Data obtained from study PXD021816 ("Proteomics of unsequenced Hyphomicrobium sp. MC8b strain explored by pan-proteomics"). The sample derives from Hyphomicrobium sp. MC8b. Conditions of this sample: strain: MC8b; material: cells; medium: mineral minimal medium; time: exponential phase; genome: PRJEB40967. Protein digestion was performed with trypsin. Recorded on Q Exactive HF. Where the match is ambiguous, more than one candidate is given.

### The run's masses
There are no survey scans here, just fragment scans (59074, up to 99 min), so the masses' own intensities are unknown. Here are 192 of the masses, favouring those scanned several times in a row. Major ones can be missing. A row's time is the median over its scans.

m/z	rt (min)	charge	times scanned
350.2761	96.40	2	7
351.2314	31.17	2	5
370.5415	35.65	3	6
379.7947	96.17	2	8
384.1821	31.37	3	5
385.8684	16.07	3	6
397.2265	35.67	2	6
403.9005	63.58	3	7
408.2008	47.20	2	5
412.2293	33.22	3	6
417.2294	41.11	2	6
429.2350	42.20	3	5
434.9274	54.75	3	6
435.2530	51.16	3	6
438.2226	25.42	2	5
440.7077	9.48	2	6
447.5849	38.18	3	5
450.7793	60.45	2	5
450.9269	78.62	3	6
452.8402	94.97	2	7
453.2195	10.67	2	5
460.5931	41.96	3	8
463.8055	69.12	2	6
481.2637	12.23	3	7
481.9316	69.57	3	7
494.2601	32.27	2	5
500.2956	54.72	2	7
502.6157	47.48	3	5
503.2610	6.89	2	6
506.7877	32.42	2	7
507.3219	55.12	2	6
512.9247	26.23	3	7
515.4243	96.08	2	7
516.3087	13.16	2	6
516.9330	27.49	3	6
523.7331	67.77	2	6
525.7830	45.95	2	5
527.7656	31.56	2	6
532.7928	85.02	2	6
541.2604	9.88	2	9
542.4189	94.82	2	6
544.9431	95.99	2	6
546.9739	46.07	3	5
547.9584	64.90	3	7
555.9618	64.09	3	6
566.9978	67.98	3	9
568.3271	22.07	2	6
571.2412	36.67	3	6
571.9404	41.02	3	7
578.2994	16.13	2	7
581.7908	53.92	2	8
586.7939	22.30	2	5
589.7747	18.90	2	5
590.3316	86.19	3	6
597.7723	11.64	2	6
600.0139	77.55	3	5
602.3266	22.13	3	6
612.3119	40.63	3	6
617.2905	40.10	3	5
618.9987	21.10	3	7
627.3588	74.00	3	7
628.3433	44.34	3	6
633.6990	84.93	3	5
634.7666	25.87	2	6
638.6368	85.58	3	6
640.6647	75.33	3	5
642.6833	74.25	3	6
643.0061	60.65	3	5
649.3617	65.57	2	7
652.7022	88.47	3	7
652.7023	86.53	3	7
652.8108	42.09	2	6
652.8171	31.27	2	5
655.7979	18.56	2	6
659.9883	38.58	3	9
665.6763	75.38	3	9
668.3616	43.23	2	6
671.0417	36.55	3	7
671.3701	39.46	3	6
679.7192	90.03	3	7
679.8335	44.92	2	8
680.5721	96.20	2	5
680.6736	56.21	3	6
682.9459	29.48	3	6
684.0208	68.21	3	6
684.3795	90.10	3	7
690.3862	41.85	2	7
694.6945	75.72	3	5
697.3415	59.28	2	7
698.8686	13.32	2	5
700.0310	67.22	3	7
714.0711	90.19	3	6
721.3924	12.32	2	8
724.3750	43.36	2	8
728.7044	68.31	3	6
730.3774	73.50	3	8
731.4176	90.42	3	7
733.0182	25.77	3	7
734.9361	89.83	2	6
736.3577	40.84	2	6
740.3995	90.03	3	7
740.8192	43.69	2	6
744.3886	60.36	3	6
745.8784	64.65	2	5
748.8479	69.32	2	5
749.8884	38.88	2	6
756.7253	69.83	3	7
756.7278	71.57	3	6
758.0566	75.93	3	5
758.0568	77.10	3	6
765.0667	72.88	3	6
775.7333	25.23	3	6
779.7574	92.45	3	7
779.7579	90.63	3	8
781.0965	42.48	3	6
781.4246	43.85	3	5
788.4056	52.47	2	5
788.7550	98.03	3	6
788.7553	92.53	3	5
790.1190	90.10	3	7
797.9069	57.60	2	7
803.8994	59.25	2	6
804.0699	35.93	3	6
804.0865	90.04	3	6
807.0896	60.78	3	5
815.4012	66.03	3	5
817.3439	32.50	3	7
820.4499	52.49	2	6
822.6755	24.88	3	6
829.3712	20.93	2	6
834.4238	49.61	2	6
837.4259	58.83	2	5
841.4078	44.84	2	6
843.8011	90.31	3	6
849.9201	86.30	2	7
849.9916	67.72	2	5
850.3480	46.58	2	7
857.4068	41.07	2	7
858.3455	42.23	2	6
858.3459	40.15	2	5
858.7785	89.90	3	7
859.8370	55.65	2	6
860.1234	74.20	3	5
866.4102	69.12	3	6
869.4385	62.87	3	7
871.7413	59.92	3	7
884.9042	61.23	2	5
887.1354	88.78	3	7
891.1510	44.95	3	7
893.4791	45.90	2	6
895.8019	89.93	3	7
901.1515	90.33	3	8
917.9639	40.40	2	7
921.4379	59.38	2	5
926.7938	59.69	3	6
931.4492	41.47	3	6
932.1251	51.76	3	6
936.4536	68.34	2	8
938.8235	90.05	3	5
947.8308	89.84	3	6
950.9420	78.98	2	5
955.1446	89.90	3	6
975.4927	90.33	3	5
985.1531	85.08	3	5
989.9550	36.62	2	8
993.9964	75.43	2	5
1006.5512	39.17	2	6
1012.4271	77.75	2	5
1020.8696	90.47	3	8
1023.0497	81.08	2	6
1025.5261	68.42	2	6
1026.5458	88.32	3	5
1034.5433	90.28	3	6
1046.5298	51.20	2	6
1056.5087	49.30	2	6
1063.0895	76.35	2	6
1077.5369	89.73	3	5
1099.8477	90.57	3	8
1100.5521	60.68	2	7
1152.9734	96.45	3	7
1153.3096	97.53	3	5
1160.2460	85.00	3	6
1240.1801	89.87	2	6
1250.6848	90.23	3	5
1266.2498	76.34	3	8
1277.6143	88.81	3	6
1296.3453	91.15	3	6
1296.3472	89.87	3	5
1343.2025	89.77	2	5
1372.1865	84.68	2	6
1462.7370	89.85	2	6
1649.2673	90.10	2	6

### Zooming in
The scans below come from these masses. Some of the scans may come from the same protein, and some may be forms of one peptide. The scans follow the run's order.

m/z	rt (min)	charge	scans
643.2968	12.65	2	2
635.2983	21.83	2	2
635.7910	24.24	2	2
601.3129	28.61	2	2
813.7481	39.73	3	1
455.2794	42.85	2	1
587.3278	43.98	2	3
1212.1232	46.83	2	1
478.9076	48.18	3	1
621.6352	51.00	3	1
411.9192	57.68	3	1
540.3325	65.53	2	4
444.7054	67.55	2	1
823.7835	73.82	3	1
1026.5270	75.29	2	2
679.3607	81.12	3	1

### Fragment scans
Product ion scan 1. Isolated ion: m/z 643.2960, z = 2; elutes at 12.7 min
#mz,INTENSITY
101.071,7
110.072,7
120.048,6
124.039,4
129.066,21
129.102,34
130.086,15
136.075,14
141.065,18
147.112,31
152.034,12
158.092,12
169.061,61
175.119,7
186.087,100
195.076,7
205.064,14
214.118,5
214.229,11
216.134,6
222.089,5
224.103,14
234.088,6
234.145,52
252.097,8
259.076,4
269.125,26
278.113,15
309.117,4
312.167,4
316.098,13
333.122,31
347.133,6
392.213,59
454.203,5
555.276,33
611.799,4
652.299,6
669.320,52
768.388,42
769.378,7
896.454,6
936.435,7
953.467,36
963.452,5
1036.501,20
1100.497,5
Match: GQM[Oxidation]GQVNYSASK
Match confidence: 0.99
Competing matches: none
Explained peaks: 147.112 (y1), 234.145 (y2), 392.213 (y4), 555.276 (y5), 669.320 (y6), 768.388 (y7), 896.454 (y8), 953.467 (y9), 1100.497 (y10), 186.087 (b2), 333.122 (b3), 129.102 (y1-H2O), 130.086 (y1-NH3), 216.134 (y2-H2O), 652.299 (y6-NH3), 936.435 (y9-NH3), 1036.501 (y10-CH4SO), 169.061 (b2-NH3), 269.125 (b3-CH4SO), 316.098 (b3-NH3), 454.203 (b5-CH4SO), 158.092 (a2), 205.064 (int(M[Oxidation]G)), 214.118 (int(VN)), 278.113 (int(NY)), 101.071 (Imm-Q), 136.075 (Imm-Y)

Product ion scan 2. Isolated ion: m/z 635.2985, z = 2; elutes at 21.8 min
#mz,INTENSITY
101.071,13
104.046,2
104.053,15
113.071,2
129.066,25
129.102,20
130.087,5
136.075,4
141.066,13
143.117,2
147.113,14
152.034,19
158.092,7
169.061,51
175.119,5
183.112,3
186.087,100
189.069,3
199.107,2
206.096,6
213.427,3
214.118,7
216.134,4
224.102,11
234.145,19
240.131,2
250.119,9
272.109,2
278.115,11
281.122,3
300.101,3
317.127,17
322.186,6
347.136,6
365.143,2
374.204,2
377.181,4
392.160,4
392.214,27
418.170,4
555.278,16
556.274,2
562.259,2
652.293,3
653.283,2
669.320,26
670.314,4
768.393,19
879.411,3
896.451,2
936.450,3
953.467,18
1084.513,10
Compared with scan 1, the neutral mass is about 16.00 Da lighter. Shared peaks include that scan's y1, y2, y4, y5, y6, y7, y8 and y9. Shifted by that mass: that scan's b3 to 317.127, y10 to 1084.513.
Match: GQMGQVNYSASK
Match confidence: 0.99
Competing matches: none
Explained peaks: 147.113 (y1), 234.145 (y2), 392.214 (y4), 555.278 (y5), 669.320 (y6), 768.393 (y7), 896.451 (y8), 953.467 (y9), 1084.513 (y10), 186.087 (b2), 317.127 (b3), 129.102 (y1-H2O), 130.087 (y1-NH3), 216.134 (y2-H2O), 374.204 (y4-H2O), 652.293 (y6-NH3), 936.450 (y9-NH3), 169.061 (b2-NH3), 300.101 (b3-NH3), 158.092 (a2), 189.069 (int(MG)), 214.118 (int(VN)), 250.119 (int(NY-CO)), 278.115 (int(NY)), 347.136 (int(NYS-H2O)), 365.143 (int(NYS)), 377.181 (int(VNY)), 101.071 (Imm-Q), 104.053 (Imm-M), 136.075 (Imm-Y)

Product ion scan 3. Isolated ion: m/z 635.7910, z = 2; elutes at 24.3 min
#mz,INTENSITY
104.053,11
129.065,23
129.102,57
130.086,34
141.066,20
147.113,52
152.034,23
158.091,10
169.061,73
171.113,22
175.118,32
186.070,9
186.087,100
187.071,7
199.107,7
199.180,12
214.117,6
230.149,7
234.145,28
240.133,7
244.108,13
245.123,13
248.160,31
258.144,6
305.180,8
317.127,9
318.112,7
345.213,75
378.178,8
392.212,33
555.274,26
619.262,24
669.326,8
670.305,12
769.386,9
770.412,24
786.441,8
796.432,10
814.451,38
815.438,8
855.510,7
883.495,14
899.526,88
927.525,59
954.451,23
Against scan 2, this peptide measures about 0.99 Da heavier. Shared peaks include scan 2's b2, b3, y1, y2, y4 and y5. Moved by the same mass: that scan's y6 to 670.305, y9 to 954.451.
Match: GQMGQVN[Deamidated]YSASK
Match confidence: 0.95
Competing matches: none
Explained peaks: 147.113 (y1), 234.145 (y2), 305.180 (y3), 392.212 (y4), 555.274 (y5), 670.305 (y6), 954.451 (y9), 186.087 (b2), 317.127 (b3), 129.102 (y1-H2O), 130.086 (y1-NH3), 169.061 (b2-NH3), 158.091 (a2), 104.053 (Imm-M)

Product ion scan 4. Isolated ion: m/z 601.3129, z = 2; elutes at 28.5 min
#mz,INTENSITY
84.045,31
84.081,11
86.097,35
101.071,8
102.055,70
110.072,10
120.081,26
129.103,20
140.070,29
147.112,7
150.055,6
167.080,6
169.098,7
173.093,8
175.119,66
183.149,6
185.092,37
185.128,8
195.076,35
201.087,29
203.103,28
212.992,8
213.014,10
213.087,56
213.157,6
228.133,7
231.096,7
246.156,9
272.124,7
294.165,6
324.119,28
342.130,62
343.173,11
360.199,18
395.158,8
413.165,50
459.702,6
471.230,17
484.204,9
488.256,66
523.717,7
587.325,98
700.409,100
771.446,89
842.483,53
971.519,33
Match: ETEAALVQNAR
Match confidence: 0.99
Competing matches: none
Explained peaks: 175.119 (y1), 246.156 (y2), 360.199 (y3), 488.256 (y4), 587.325 (y5), 294.165 (y5++), 700.409 (y6), 771.446 (y7), 842.483 (y8), 971.519 (y9), 231.096 (b2), 343.173 (y3-NH3), 471.230 (y4-NH3), 213.087 (b2-H2O), 342.130 (b3-H2O), 413.165 (b4-H2O), 484.204 (b5-H2O), 102.055 (a1), 203.103 (a2), 173.093 (int(EA-CO)), 185.128 (int(AL)), 201.087 (int(EA)), 228.133 (int(VQ)), 272.124 (int(EAA)), 84.045 (Imm-E-H2O), 86.097 (Imm-L/I), 101.071 (Imm-Q)

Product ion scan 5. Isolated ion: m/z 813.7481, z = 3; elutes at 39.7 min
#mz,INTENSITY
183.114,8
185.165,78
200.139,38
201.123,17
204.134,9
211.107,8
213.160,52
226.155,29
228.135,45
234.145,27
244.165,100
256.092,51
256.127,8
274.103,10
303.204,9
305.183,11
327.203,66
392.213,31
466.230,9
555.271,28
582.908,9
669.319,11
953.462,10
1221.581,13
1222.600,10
Against scan 1, the neutral mass is about 1153.65 Da heavier. The peaks in common include that scan's y2, y4, y5, y6 and y9.
Match: VINISSINGQKGQM[Oxidation]GQVNYSASK
Match confidence: 0.90
Competing matches: none
Explained peaks: 234.145 (y2), 305.183 (y3), 392.213 (y4), 555.271 (y5), 669.319 (y6), 953.462 (y9), 213.160 (b2), 327.203 (b3), 1221.581 (y12-CH4SO), 185.165 (a2), 183.114 (int(IS-H2O)), 200.139 (int(IN-CO)), 201.123 (int(IS)), 228.135 (int(IN))

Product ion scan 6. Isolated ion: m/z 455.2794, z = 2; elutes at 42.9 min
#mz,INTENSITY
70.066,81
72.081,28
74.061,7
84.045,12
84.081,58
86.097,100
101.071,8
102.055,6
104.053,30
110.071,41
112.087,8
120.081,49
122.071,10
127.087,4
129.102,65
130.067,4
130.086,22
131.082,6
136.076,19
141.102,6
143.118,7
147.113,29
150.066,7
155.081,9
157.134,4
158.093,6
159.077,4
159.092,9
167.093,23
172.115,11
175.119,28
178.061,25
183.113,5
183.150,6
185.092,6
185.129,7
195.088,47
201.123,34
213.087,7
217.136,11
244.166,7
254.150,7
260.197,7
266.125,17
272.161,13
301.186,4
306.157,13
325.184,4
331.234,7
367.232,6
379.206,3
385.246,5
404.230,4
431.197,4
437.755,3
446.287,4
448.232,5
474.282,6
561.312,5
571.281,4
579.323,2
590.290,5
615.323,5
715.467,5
Match: GHAISIALK
Match confidence: 0.99
Competing matches: none
Explained peaks: 147.113 (y1), 260.197 (y2), 331.234 (y3), 715.467 (y7), 195.088 (b2), 266.125 (b3), 379.206 (b4), 579.323 (b6), 129.102 (y1-H2O), 130.086 (y1-NH3), 448.232 (b5-H2O), 561.312 (b6-H2O), 167.093 (a2), 254.150 (int(AIS-H2O)), 272.161 (int(AIS)), 385.246 (int(AISI)), 84.081 (Imm-K-NH3), 86.097 (Imm-L/I), 110.071 (Imm-H)

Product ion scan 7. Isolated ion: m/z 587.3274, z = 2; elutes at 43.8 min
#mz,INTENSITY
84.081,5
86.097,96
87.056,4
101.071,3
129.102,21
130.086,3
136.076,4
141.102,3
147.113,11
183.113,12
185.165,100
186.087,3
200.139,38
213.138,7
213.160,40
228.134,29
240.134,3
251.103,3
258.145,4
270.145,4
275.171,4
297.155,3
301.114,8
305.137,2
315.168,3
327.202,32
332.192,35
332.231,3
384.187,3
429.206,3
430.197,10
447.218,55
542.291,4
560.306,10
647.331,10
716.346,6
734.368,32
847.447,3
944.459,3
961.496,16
Match: VINISSIN[Deamidated]GQK
Match confidence: 0.99
Competing matches: none
Explained peaks: 147.113 (y1), 275.171 (y2), 332.192 (y3), 447.218 (y4), 560.306 (y5), 647.331 (y6), 734.368 (y7), 847.447 (y8), 961.496 (y9), 213.160 (b2), 327.202 (b3), 129.102 (y1-H2O), 130.086 (y1-NH3), 258.145 (y2-NH3), 315.168 (y3-NH3), 429.206 (y4-H2O), 430.197 (y4-NH3), 716.346 (y7-H2O), 944.459 (y9-NH3), 185.165 (a2), 186.087 (int(GQ)), 200.139 (int(IN-CO)), 228.134 (int(IN)), 301.114 (int(N[Deamidated]GQ)), 84.081 (Imm-K-NH3), 86.097 (Imm-L/I), 87.056 (Imm-N), 101.071 (Imm-Q)

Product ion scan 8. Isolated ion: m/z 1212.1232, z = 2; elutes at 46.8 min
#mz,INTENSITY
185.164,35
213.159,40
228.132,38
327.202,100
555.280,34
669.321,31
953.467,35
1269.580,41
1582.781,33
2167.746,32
Compared with scan 5, the neutral mass is about 15.99 Da lighter. Shared peaks include scan 5's b2, b3, y5, y6 and y9.
Match: VINISSINGQKGQMGQVNYSASK
Match confidence: 0.90
Competing matches: none
Explained peaks: 555.280 (y5), 669.321 (y6), 953.467 (y9), 1269.580 (y12), 1582.781 (y15), 213.159 (b2), 327.202 (b3), 185.164 (a2), 228.132 (int(IN))

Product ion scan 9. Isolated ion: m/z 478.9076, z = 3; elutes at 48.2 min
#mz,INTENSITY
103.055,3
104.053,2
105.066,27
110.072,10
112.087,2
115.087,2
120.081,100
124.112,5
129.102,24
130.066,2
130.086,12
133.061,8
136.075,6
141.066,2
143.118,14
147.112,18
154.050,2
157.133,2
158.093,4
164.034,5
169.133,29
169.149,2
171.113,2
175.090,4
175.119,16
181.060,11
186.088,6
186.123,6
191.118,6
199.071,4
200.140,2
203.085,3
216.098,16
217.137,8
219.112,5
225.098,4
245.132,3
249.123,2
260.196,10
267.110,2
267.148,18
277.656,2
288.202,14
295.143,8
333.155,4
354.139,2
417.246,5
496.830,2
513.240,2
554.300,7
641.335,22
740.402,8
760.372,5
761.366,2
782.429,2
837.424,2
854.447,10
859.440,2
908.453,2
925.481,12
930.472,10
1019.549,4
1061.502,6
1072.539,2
Match: SQFFANVSHELR
Match confidence: 0.99
Competing matches: none
Explained peaks: 175.119 (y1), 288.202 (y2), 417.246 (y3), 554.300 (y4), 277.656 (y4++), 641.335 (y5), 740.402 (y6), 854.447 (y7), 925.481 (y8), 1072.539 (y9), 216.098 (b2), 158.093 (y1-NH3), 837.424 (y7-NH3), 908.453 (y8-NH3), 199.071 (b2-NH3), 186.088 (int(AN)), 191.118 (int(FA-CO)), 219.112 (int(FA)), 225.098 (int(SH)), 267.110 (int(HE)), 267.148 (int(FF-CO)), 295.143 (int(FF)), 333.155 (int(FAN)), 354.139 (int(SHE)), 110.072 (Imm-H), 112.087 (Imm-R-NH3), 120.081 (Imm-F)

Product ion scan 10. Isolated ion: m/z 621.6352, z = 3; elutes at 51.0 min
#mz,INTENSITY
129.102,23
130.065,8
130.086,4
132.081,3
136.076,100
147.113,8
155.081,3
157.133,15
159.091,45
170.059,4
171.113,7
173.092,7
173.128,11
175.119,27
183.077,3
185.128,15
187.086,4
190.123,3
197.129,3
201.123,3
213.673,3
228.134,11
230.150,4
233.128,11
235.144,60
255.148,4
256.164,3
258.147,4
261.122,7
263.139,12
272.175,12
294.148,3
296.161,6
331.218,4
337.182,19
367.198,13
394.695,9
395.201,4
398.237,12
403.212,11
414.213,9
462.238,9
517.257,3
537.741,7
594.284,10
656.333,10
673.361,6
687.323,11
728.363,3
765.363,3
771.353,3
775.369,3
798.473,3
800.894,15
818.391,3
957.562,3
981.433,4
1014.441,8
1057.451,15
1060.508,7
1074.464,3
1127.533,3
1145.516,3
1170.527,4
Match: YVAGVWLGNDDNRPMR
Match confidence: 0.99
Competing matches: none
Explained peaks: 175.119 (y1), 403.212 (y3), 673.361 (y5), 337.182 (y5++), 394.695 (y6++), 537.741 (y9++), 594.284 (y10++), 687.323 (y11++), 765.363 (y13++), 263.139 (b2), 656.333 (y5-NH3), 771.353 (y6-NH3), 1057.451 (y9-NH3), 1170.527 (y10-NH3), 235.144 (a2), 171.113 (int(VA)), 228.134 (int(VAG)), 414.213 (int(AGVW)), 136.076 (Imm-Y), 159.091 (Imm-W)

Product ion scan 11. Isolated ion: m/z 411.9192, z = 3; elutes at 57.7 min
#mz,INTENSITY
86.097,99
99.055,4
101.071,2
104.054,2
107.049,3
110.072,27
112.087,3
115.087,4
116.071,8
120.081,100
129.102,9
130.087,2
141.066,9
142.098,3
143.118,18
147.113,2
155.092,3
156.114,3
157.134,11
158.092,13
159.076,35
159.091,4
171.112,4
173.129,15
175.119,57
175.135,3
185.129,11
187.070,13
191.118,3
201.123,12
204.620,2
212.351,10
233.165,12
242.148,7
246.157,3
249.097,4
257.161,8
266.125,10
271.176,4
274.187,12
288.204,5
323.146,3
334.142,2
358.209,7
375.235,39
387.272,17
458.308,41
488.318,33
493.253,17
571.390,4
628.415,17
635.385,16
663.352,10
Match: HQGLGLGLALVR
Match confidence: 0.99
Competing matches: none
Explained peaks: 175.119 (y1), 274.187 (y2), 387.272 (y3), 458.308 (y4), 571.390 (y5), 628.415 (y6), 266.125 (b2), 323.146 (b3), 493.253 (b5), 663.352 (b7), 158.092 (y1-NH3), 257.161 (y2-NH3), 249.097 (b2-NH3), 143.118 (int(GL-CO)), 157.134 (int(LA-CO)), 171.112 (int(GL)), 185.129 (int(LA)), 242.148 (int(GLA)), 86.097 (Imm-L/I), 101.071 (Imm-Q), 110.072 (Imm-H), 112.087 (Imm-R-NH3)

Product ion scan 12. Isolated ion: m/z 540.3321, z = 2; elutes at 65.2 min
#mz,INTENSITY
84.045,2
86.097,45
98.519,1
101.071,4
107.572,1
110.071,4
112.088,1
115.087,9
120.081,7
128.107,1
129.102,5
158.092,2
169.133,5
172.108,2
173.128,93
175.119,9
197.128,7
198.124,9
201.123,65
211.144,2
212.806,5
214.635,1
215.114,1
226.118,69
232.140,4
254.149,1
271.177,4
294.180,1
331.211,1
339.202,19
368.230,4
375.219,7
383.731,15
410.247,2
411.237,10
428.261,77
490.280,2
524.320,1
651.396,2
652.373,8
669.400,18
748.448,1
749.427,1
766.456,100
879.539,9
Match: SILPQIPVGR
Match confidence: 0.99
Competing matches: none
Explained peaks: 175.119 (y1), 232.140 (y2), 331.211 (y3), 428.261 (y4), 271.177 (y5++), 669.400 (y6), 766.456 (y7), 383.731 (y7++), 879.539 (y8), 201.123 (b2), 158.092 (y1-NH3), 215.114 (y2-NH3), 410.247 (y4-H2O), 411.237 (y4-NH3), 524.320 (y5-NH3), 652.373 (y6-NH3), 749.427 (y7-NH3), 375.219 (y7-NH3++), 173.128 (a2), 169.133 (int(PV-CO)), 197.128 (int(PV)), 198.124 (int(PQ-CO)), 211.144 (int(LP)), 226.118 (int(PQ)), 254.149 (int(PVG)), 339.202 (int(LPQ)), 84.045 (Imm-Q-NH3), 86.097 (Imm-L/I), 101.071 (Imm-Q), 112.088 (Imm-R-NH3)

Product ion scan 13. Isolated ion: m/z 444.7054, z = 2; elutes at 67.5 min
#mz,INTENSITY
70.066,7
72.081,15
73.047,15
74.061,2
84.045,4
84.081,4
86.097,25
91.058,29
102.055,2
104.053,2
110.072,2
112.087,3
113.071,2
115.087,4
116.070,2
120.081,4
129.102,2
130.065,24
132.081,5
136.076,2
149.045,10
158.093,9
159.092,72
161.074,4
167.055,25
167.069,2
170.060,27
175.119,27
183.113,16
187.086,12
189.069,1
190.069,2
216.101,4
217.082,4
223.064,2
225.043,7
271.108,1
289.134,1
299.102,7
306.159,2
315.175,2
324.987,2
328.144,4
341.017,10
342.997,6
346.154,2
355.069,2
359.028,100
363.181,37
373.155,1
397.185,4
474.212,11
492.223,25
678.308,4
Match: [Gln->pyro-Glu]-QVWEGMR
Match confidence: 0.99
Competing matches: none
Explained peaks: 175.119 (y1), 306.159 (y2), 363.181 (y3), 492.223 (y4), 678.308 (y5), 397.185 (b3), 158.093 (y1-NH3), 289.134 (y2-NH3), 346.154 (y3-NH3), 474.212 (y4-H2O), 84.045 (a1), 183.113 (a2), 72.081 (Imm-V), 102.055 (Imm-E), 104.053 (Imm-M), 112.087 (Imm-R-NH3), 159.092 (Imm-W)

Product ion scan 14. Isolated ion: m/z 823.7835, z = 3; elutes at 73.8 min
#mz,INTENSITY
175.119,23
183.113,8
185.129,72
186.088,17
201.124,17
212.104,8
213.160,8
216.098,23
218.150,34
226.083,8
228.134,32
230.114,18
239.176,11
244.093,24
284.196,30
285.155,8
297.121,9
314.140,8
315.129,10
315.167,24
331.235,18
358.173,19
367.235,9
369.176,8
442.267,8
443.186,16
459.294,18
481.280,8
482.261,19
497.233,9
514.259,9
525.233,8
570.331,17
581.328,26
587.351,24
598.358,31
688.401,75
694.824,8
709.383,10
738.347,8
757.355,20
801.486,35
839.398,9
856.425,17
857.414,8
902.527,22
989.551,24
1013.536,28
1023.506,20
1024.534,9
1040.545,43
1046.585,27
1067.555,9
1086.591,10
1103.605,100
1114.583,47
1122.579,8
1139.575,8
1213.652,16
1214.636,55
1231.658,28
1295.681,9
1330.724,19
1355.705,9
Match: ALVTNVQANEVVQGGSTLTQQLAK
Match confidence: 0.99
Competing matches: none
Explained peaks: 218.150 (y2), 331.235 (y3), 459.294 (y4), 587.351 (y5), 688.401 (y6), 801.486 (y7), 902.527 (y8), 989.551 (y9), 1046.585 (y10), 1103.605 (y11), 1231.658 (y12), 1330.724 (y13), 185.129 (b2), 284.196 (b3), 598.358 (b6), 1040.545 (b10), 201.124 (y2-NH3), 442.267 (y4-NH3), 570.331 (y5-NH3), 1086.591 (y11-NH3), 1213.652 (y12-H2O), 1214.636 (y12-NH3), 367.235 (b4-H2O), 481.280 (b5-H2O), 482.261 (b5-NH3), 581.328 (b6-NH3), 709.383 (b7-NH3), 1023.506 (b10-NH3), 1122.579 (b11-NH3), 186.088 (int(AN)), 212.104 (int(TQ-H2O)), 213.160 (int(LV)), 216.098 (int(TN)), 226.083 (int(NE-H2O)), 228.134 (int(VQ)), 230.114 (int(TQ)), 244.093 (int(NE)), 285.155 (int(VQG)), 297.121 (int(ANE-H2O)), 315.129 (int(ANE)), 315.167 (int(VTN)), 358.173 (int(TQQ)), 443.186 (int(QANE))

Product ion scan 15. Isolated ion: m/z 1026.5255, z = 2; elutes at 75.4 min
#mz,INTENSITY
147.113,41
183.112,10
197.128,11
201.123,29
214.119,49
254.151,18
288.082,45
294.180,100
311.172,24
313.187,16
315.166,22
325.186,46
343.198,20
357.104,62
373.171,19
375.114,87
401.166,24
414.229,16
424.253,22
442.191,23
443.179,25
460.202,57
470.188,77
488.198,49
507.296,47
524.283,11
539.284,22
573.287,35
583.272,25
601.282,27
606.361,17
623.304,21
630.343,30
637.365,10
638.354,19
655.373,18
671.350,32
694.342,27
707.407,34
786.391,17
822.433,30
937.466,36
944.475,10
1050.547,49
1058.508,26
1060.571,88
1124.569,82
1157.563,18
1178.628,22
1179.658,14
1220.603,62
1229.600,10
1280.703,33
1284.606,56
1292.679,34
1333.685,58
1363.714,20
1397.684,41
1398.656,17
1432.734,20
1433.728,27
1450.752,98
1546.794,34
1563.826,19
Match: AGITVNVIC[Carbamidomethyl]PGYIATEM[Oxidation]VK
Match confidence: 0.90
Competing matches: none
Explained peaks: 147.113 (y1), 623.304 (y5), 694.342 (y6), 1124.569 (y10), 1284.606 (y11), 1397.684 (y12), 343.198 (b4), 655.373 (b7), 630.343 (y6-CH4SO), 1060.571 (y10-CH4SO), 1220.603 (y11-CH4SO), 1333.685 (y12-CH4SO), 1546.794 (y14-CH4SO), 325.186 (b4-H2O), 424.253 (b5-H2O), 539.284 (b6-NH3), 637.365 (b7-H2O), 638.354 (b7-NH3)

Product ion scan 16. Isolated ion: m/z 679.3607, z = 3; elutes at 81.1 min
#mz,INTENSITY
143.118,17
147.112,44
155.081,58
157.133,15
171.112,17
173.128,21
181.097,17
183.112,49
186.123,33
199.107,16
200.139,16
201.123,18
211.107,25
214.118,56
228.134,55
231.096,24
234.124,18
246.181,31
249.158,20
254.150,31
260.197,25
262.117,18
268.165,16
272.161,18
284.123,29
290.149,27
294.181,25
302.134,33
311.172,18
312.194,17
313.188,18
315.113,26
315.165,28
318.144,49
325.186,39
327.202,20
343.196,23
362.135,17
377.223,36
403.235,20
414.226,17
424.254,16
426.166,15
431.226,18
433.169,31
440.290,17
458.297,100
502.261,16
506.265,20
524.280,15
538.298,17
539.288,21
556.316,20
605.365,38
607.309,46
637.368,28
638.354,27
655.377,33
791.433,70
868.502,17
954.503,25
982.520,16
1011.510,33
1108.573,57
Against scan 15, the neutral mass is about 15.98 Da lighter. Recurring here: scan 15's b4, b7 and y1. Moved by the same mass: that scan's y10 to 1108.573.
Match: AGITVNVIC[Carbamidomethyl]PGYIATEMVK
Match confidence: 0.90
Competing matches: none
Explained peaks: 147.112 (y1), 246.181 (y2), 377.223 (y3), 506.265 (y4), 607.309 (y5), 791.433 (y7), 954.503 (y8), 1011.510 (y9), 1108.573 (y10), 343.196 (b4), 556.316 (b6), 655.377 (b7), 325.186 (b4-H2O), 424.254 (b5-H2O), 538.298 (b6-H2O), 539.288 (b6-NH3), 637.368 (b7-H2O), 638.354 (b7-NH3), 254.150 (int(GIT-H2O)), 272.161 (int(GIT)), 284.123 (int(ATE-H2O)), 302.134 (int(ATE)), 313.188 (int(VNV)), 315.113 (int(C[Carbamidomethyl]PG)), 315.165 (int(TVN)), 318.144 (int(PGY)), 327.202 (int(NVI)), 362.135 (int(TEM)), 431.226 (int(PGYI))

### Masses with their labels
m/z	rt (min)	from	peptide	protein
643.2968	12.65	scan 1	GQM[Oxidation]GQVNYSASK	3-oxoacyl-[acyl-carrier-protein] reductase /acetoacetyl-CoA reductase (A0A1I7NQ42)
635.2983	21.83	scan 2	GQMGQVNYSASK	3-oxoacyl-[acyl-carrier-protein] reductase /acetoacetyl-CoA reductase (A0A1I7NQ42)
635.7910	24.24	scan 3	GQMGQVN[Deamidated]YSASK	3-oxoacyl-[acyl-carrier-protein] reductase /acetoacetyl-CoA reductase (A0A1I7NQ42)
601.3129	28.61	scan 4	ETEAALVQNAR	histidine kinase (A0A1I7NW82)
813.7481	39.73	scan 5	VINISSINGQKGQM[Oxidation]GQVNYSASK	3-oxoacyl-[acyl-carrier-protein] reductase /acetoacetyl-CoA reductase (A0A1I7NQ42)
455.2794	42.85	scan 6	GHAISIALK	3-oxoacyl-[acyl-carrier-protein] reductase /acetoacetyl-CoA reductase (A0A1I7NQ42)
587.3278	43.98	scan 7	VINISSIN[Deamidated]GQK	3-oxoacyl-[acyl-carrier-protein] reductase /acetoacetyl-CoA reductase (A0A1I7NQ42)
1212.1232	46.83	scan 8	VINISSINGQKGQMGQVNYSASK	3-oxoacyl-[acyl-carrier-protein] reductase /acetoacetyl-CoA reductase (A0A1I7NQ42)
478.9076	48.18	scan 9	SQFFANVSHELR	histidine kinase (A0A1I7NW82)
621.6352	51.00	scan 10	YVAGVWLGNDDNRPMR	Penicillin-binding protein 1A (A0A1I7NB73)
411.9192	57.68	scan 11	HQGLGLGLALVR	histidine kinase (A0A1I7NW82)
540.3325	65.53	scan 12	SILPQIPVGR	3-oxoacyl-[acyl-carrier-protein] reductase /acetoacetyl-CoA reductase (A0A1I7NQ42)
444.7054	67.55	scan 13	[Gln->pyro-Glu]-QVWEGMR	3-oxoacyl-[acyl-carrier-protein] reductase /acetoacetyl-CoA reductase (A0A1I7NQ42)
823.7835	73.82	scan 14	ALVTNVQANEVVQGGSTLTQQLAK	Penicillin-binding protein 1A (A0A1I7NB73)
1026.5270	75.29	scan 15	AGITVNVIC[Carbamidomethyl]PGYIATEM[Oxidation]VK	3-oxoacyl-[acyl-carrier-protein] reductase /acetoacetyl-CoA reductase (A0A1I7NQ42)
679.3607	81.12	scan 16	AGITVNVIC[Carbamidomethyl]PGYIATEMVK	3-oxoacyl-[acyl-carrier-protein] reductase /acetoacetyl-CoA reductase (A0A1I7NQ42)

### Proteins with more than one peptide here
- Scans 1, 2, 3, 5, 6, 7, 8, 12, 13, 15 and 16: 7 peptides of 3-oxoacyl-[acyl-carrier-protein] reductase /acetoacetyl-CoA reductase (SAMN04488557_2761, A0A1I7NQ42, Hyphomicrobium facile). These scans cover residues 15-23, 116-122, 129-151, 168-186 and 196-205 of its 242 residues.
- Scans 4, 9 and 11: 3 peptides of histidine kinase (SAMN04488557_3937, A0A1I7NW82, Hyphomicrobium facile). These scans cover residues 208-219, 390-401 and 632-642 of its 879 residues.
- Scans 10 and 14: 2 peptides of Penicillin-binding protein 1A (SAMN04488557_1438, A0A1I7NB73, Hyphomicrobium facile). These scans cover residues 155-178 and 603-618 of its 785 residues.